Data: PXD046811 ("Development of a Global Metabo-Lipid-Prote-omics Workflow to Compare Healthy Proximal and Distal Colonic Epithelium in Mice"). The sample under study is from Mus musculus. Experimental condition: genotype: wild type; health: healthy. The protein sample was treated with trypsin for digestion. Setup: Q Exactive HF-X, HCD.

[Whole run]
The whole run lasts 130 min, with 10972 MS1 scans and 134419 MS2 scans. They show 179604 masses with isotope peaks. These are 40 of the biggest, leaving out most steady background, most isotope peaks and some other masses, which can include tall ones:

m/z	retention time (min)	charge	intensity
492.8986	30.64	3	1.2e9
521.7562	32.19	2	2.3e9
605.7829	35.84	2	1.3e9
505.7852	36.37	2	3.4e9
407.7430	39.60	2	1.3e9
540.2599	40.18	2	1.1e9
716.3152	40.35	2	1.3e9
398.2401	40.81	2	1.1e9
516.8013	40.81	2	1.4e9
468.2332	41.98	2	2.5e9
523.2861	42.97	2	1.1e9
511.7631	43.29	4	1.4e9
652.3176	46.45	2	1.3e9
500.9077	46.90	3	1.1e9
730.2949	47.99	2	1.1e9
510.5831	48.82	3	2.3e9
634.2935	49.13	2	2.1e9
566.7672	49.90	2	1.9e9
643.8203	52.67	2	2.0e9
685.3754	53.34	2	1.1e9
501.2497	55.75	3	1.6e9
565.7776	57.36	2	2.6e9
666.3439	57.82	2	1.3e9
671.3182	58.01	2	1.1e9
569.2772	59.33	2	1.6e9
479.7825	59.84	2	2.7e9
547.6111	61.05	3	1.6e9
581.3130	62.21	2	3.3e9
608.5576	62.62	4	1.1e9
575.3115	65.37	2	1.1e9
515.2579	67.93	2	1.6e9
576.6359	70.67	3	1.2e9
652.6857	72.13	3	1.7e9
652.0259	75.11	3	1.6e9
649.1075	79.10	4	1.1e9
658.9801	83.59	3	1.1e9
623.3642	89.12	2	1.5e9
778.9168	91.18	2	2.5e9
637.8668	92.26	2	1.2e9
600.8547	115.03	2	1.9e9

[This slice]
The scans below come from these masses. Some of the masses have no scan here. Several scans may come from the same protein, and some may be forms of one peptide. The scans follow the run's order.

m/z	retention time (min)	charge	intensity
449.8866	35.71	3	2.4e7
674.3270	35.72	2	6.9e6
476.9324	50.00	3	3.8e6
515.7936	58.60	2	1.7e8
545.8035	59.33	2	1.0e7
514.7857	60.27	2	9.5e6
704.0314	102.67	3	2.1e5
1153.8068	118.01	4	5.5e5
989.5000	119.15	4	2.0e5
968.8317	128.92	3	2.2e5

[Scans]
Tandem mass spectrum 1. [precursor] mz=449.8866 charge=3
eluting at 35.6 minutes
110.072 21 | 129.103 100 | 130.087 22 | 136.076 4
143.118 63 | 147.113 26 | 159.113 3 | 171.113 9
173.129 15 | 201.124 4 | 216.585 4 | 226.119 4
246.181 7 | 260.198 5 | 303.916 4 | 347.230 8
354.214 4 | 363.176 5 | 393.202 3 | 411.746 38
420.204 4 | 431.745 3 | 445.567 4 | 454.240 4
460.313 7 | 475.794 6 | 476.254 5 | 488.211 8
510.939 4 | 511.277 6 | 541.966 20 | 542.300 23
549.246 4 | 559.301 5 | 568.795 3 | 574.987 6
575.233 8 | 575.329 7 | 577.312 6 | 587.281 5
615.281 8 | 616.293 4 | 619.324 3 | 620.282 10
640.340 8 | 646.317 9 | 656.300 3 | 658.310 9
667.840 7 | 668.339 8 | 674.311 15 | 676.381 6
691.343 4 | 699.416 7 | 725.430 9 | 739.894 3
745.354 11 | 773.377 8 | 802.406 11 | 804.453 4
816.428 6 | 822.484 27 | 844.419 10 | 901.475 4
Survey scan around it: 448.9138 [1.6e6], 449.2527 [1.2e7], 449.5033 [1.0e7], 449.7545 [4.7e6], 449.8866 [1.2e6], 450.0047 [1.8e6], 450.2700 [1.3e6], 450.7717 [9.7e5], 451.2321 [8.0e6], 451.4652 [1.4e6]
Assigned peaks: 420.20 = y3 +MNR, 549.25 = y4 +E, 620.28 = y5 +A, 615.28 = b5
What it could be:
#1 NTRNEIAEMNR | 0.90

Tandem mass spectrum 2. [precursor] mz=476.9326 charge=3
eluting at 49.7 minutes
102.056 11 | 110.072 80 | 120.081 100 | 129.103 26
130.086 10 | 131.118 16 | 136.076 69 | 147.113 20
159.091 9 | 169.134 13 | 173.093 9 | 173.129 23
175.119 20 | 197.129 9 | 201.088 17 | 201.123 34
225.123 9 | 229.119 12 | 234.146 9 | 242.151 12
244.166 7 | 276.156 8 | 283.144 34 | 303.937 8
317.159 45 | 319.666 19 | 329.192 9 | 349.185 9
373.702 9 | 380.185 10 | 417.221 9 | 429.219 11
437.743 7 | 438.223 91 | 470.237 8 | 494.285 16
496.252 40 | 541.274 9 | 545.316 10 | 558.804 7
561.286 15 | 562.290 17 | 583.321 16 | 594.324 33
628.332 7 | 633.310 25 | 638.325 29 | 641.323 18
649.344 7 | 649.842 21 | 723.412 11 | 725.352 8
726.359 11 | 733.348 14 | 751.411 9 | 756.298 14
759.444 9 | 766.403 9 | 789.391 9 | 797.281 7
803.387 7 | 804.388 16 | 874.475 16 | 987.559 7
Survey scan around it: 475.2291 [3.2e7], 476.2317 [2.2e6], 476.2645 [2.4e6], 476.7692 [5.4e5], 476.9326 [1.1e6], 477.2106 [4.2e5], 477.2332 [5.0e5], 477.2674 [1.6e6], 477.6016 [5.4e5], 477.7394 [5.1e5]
Assigned peaks: 175.12 = y1 +R, 417.22 = y3 +NQ, 545.32 = y4 +K, 759.44 = y6 +TL, 874.48 = y7 +D, 437.74 = y7²⁺, 987.56 = y8 +I, 494.29 = y8²⁺, 558.80 = y9²⁺ +E, 594.32 = y10²⁺ +A, 242.15 = b2 +LQ, 649.34 = y11-H2O²⁺, 649.84 = y11-NH3²⁺, 225.12 = b2-NH3, 102.06 = immonium E
What it could be:
#1 LQAEIDTLKNQR | 0.99

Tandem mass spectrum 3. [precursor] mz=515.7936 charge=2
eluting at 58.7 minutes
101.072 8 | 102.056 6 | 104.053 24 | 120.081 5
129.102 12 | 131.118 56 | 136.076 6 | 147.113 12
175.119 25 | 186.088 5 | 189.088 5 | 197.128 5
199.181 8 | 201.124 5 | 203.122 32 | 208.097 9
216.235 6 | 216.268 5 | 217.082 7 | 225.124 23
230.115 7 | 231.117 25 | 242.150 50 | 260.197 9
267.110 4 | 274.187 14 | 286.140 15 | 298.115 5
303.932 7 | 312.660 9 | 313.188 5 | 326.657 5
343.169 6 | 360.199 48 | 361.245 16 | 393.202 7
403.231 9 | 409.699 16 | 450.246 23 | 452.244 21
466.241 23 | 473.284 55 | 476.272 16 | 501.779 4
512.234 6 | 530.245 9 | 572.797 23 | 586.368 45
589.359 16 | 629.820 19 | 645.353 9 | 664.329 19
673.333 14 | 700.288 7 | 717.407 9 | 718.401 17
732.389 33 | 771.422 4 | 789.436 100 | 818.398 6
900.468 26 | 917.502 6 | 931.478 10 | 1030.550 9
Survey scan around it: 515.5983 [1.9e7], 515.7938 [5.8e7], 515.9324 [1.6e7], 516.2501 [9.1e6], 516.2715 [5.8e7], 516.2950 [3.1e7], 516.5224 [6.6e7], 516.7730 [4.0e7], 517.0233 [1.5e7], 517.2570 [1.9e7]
Against scan 2, this peptide measures about 398.20 Da lighter. Shared peaks include that scan's b2. Moved by the same mass: that scan's y4 to 147.11 (y1 here), y6 to 361.25 (y3 here), y7 to 476.27 (y4 here), y8 to 589.36 (y5 here).
Assigned peaks: 147.11 = y1 +K, 260.20 = y2 +L, 361.25 = y3 +T, 476.27 = y4 +D, 589.36 = y5 +I, 718.40 = y6 +E, 789.44 = y7 +A, 917.50 = y8 +Q, 242.15 = b2 +LQ, 313.19 = b3 +A, 129.10 = y1-H2O, 771.42 = y7-H2O, 900.47 = y8-NH3, 450.25 = y8-H2O²⁺, 225.12 = b2-NH3, 101.07 = immonium Q, 102.06 = immonium E
What it could be:
#1 LQAEIDTLK | 0.99
Probably co-isolated: GATLSHHNIVNNSMLIGQR (4+), giving 175.12 = y1, 230.12 = b3, 360.20 = y3, 473.28 = y4, 586.37 = y5, 717.41 = y6, 818.40 = b8, 931.48 = b9, 1030.55 = b10

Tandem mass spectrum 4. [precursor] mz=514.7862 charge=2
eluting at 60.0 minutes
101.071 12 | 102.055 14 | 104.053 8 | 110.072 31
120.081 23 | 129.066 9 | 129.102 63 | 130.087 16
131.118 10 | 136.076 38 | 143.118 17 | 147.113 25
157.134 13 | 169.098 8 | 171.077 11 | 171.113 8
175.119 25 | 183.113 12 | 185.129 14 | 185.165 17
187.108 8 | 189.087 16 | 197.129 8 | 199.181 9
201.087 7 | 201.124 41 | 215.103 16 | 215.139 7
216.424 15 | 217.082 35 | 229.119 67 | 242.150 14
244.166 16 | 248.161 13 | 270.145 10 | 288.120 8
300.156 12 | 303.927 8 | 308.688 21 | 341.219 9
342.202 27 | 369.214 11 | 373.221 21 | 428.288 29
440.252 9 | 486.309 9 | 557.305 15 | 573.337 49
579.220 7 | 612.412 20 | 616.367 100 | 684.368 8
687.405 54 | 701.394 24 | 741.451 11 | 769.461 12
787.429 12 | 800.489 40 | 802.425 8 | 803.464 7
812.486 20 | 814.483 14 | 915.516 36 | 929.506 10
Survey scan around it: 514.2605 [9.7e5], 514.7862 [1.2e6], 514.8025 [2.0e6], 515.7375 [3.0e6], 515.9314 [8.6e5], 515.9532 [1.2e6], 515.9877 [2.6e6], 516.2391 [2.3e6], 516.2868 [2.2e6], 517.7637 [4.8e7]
Assigned peaks: 147.11 = y1 +K, 428.29 = y4 +PAL, 612.41 = y6 +AL, 741.45 = y7 +E, 812.49 = y8 +A, 217.08 = b2 +TD, 288.12 = b3 +A, 129.10 = y1-H2O, 130.09 = y1-NH3, 189.09 = a2, 102.06 = immonium E
What it could be:
#1 TDAEALPALK | 0.90

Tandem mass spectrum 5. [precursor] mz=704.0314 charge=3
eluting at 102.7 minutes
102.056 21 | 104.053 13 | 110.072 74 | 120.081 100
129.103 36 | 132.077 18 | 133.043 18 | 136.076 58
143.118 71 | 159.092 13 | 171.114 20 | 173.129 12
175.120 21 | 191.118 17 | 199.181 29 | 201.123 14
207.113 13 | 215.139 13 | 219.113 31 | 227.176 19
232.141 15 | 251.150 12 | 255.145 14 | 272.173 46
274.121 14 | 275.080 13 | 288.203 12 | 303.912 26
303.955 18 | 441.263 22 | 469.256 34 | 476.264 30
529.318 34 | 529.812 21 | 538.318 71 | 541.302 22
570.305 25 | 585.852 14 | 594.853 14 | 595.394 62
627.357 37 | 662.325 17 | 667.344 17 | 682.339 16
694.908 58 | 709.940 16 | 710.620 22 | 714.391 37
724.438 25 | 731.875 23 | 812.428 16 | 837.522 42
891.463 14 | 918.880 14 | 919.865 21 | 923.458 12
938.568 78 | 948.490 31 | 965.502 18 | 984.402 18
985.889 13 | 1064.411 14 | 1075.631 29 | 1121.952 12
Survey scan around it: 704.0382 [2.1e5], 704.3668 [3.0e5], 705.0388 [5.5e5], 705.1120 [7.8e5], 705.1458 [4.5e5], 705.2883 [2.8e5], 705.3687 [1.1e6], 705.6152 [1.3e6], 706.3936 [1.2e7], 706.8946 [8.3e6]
Assigned peaks: 175.12 = y1 +R, 288.20 = y2 +L, 627.36 = y7, 714.39 = y8 +S, 948.49 = y10 +SF, 667.34 = y14²⁺, 227.18 = b2 +LI, 199.18 = a2, 104.05 = immonium M, 120.08 = immonium F
What it could be:
#1 LIFGGTMGSNALSFSGGPGALR | 0.90

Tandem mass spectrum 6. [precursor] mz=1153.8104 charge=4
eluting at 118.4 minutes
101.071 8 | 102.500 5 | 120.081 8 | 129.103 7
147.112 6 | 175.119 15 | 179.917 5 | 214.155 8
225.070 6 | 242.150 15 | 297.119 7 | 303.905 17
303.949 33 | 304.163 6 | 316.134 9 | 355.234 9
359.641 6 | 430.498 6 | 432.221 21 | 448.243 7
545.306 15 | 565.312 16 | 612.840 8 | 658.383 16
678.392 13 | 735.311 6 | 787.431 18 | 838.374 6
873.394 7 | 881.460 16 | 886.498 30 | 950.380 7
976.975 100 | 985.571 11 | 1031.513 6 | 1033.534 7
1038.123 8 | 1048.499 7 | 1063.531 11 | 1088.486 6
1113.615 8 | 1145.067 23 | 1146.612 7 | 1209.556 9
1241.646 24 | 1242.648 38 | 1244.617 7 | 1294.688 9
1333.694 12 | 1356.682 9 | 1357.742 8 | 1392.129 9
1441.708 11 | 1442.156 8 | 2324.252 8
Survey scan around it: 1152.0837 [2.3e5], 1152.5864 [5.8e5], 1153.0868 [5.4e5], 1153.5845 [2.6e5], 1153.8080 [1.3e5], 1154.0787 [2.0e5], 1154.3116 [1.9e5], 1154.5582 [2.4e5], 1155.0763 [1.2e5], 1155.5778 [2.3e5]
Assigned peaks: 175.12 = y1 +R, 304.16 = y2 +E, 432.22 = y3 +Q, 545.31 = y4 +L, 658.38 = y5 +L, 787.43 = y6 +E, 886.50 = y7 +V, 985.57 = y8 +V, 1113.62 = y9 +Q, 612.84 = y10-NH3²⁺, 1209.56 = b11-H2O, 355.23 = int(LLQ), 101.07 = immonium Q, 120.08 = immonium F
What it could be:
#1 GFTGIDSEYEKPEAPELVLKTDSC(cam)DVNDC(cam)VQQVVELLQER at M+2 | 0.55

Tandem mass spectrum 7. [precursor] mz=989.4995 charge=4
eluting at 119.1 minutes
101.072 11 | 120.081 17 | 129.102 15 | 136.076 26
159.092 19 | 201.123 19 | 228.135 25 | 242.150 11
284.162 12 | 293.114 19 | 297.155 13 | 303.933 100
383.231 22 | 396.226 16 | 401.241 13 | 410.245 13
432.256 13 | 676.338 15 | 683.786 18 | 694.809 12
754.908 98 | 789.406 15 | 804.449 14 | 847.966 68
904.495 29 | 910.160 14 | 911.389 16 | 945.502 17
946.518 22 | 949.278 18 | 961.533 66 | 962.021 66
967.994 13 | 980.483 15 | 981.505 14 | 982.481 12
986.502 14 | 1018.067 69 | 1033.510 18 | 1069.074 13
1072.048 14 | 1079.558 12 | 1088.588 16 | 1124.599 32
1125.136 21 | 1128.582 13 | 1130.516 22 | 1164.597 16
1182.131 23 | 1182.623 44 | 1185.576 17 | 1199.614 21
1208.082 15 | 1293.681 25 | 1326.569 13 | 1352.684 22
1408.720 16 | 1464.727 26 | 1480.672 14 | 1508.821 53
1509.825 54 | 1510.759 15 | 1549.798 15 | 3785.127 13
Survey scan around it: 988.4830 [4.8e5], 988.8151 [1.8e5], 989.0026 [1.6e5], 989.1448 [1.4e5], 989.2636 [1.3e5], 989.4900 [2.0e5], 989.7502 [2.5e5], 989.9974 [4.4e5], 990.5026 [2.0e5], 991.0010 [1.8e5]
Assigned peaks: 432.26 = y3 +KER, 676.34 = y5 +ED, 1199.61 = y10, 1508.82 = y13 +PIV, 754.91 = y13²⁺, 804.45 = y14²⁺ +V, 847.97 = y15²⁺ +S, 904.50 = y16²⁺ +L, 961.53 = y17²⁺ +N, 1018.07 = y18²⁺ +I, 1124.60 = y21²⁺ +GGV, 1182.13 = y22²⁺ +D, 293.11 = b2 +EY, 683.79 = b10²⁺, 911.39 = b15²⁺, 284.16 = int(SVP), 101.07 = immonium Q, 120.08 = immonium F, 136.08 = immonium Y, 1509.83 = y13 M+1
What it could be:
#1 EYLQC(cam)LHFDC(cam)LLDGGVINLSVPIVLTATHEDKER | 0.90

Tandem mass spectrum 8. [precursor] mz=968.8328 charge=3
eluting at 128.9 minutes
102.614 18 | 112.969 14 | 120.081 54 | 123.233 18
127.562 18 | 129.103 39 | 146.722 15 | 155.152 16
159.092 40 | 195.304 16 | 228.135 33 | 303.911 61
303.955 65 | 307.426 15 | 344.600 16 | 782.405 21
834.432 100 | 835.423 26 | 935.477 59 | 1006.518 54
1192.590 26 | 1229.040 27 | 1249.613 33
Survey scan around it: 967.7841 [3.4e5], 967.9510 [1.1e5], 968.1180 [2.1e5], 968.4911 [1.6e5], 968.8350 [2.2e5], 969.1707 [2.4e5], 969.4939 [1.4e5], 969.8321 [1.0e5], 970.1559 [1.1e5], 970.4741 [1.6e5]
Assigned peaks: 834.43 = y7, 935.48 = y8 +T, 1006.52 = y9 +A, 1192.59 = y10 +W, 1249.61 = y11 +G, 228.14 = b2 +IN, 120.08 = immonium F, 159.09 = immonium W
What it could be:
#1 INKVDMQWVQVLAEGWATPLNGFMR at M+1 | 0.90

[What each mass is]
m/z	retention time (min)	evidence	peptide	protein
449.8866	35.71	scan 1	NTRNEIAEMNR	Krt7 (or a close relative)
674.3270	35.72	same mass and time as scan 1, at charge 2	NTRNEIAEMNR	Krt7 (or a close relative)
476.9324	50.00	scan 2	LQAEIDTLKNQR	Krt7 (or a close relative)
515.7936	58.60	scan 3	LQAEIDTLK	Krt7 (or a close relative)
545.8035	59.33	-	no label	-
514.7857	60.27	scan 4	TDAEALPALK	Papss1
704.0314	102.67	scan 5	LIFGGTMGSNALSFSGGPGALR	Krt7 (or a close relative)
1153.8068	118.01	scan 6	GFTGIDSEYEKPEAPELVLKTDSC(cam)DVNDC(cam)VQQVVELLQER at M+2 (uncertain)	Papss1, if the peptide is right
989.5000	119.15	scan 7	EYLQC(cam)LHFDC(cam)LLDGGVINLSVPIVLTATHEDKER	Papss1
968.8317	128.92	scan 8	INKVDMQWVQVLAEGWATPLNGFMR at M+1	Papss1

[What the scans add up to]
- Scans 1, 2, 3 and 5: 4 peptides of Keratin, type II cytoskeletal 7 (Krt7, Q9DCV7). These scans cover residues 297-307, 312-323 and 420-441 of its 457 residues.
- Scans 4, 7 and 8: 3 peptides of Bifunctional 3'-phosphoadenosine 5'-phosphosulfate synthase 1 (Papss1, Q60967). These scans cover residues 249-283 and 286-319 of its 624 residues. Scan 6 may belong here too.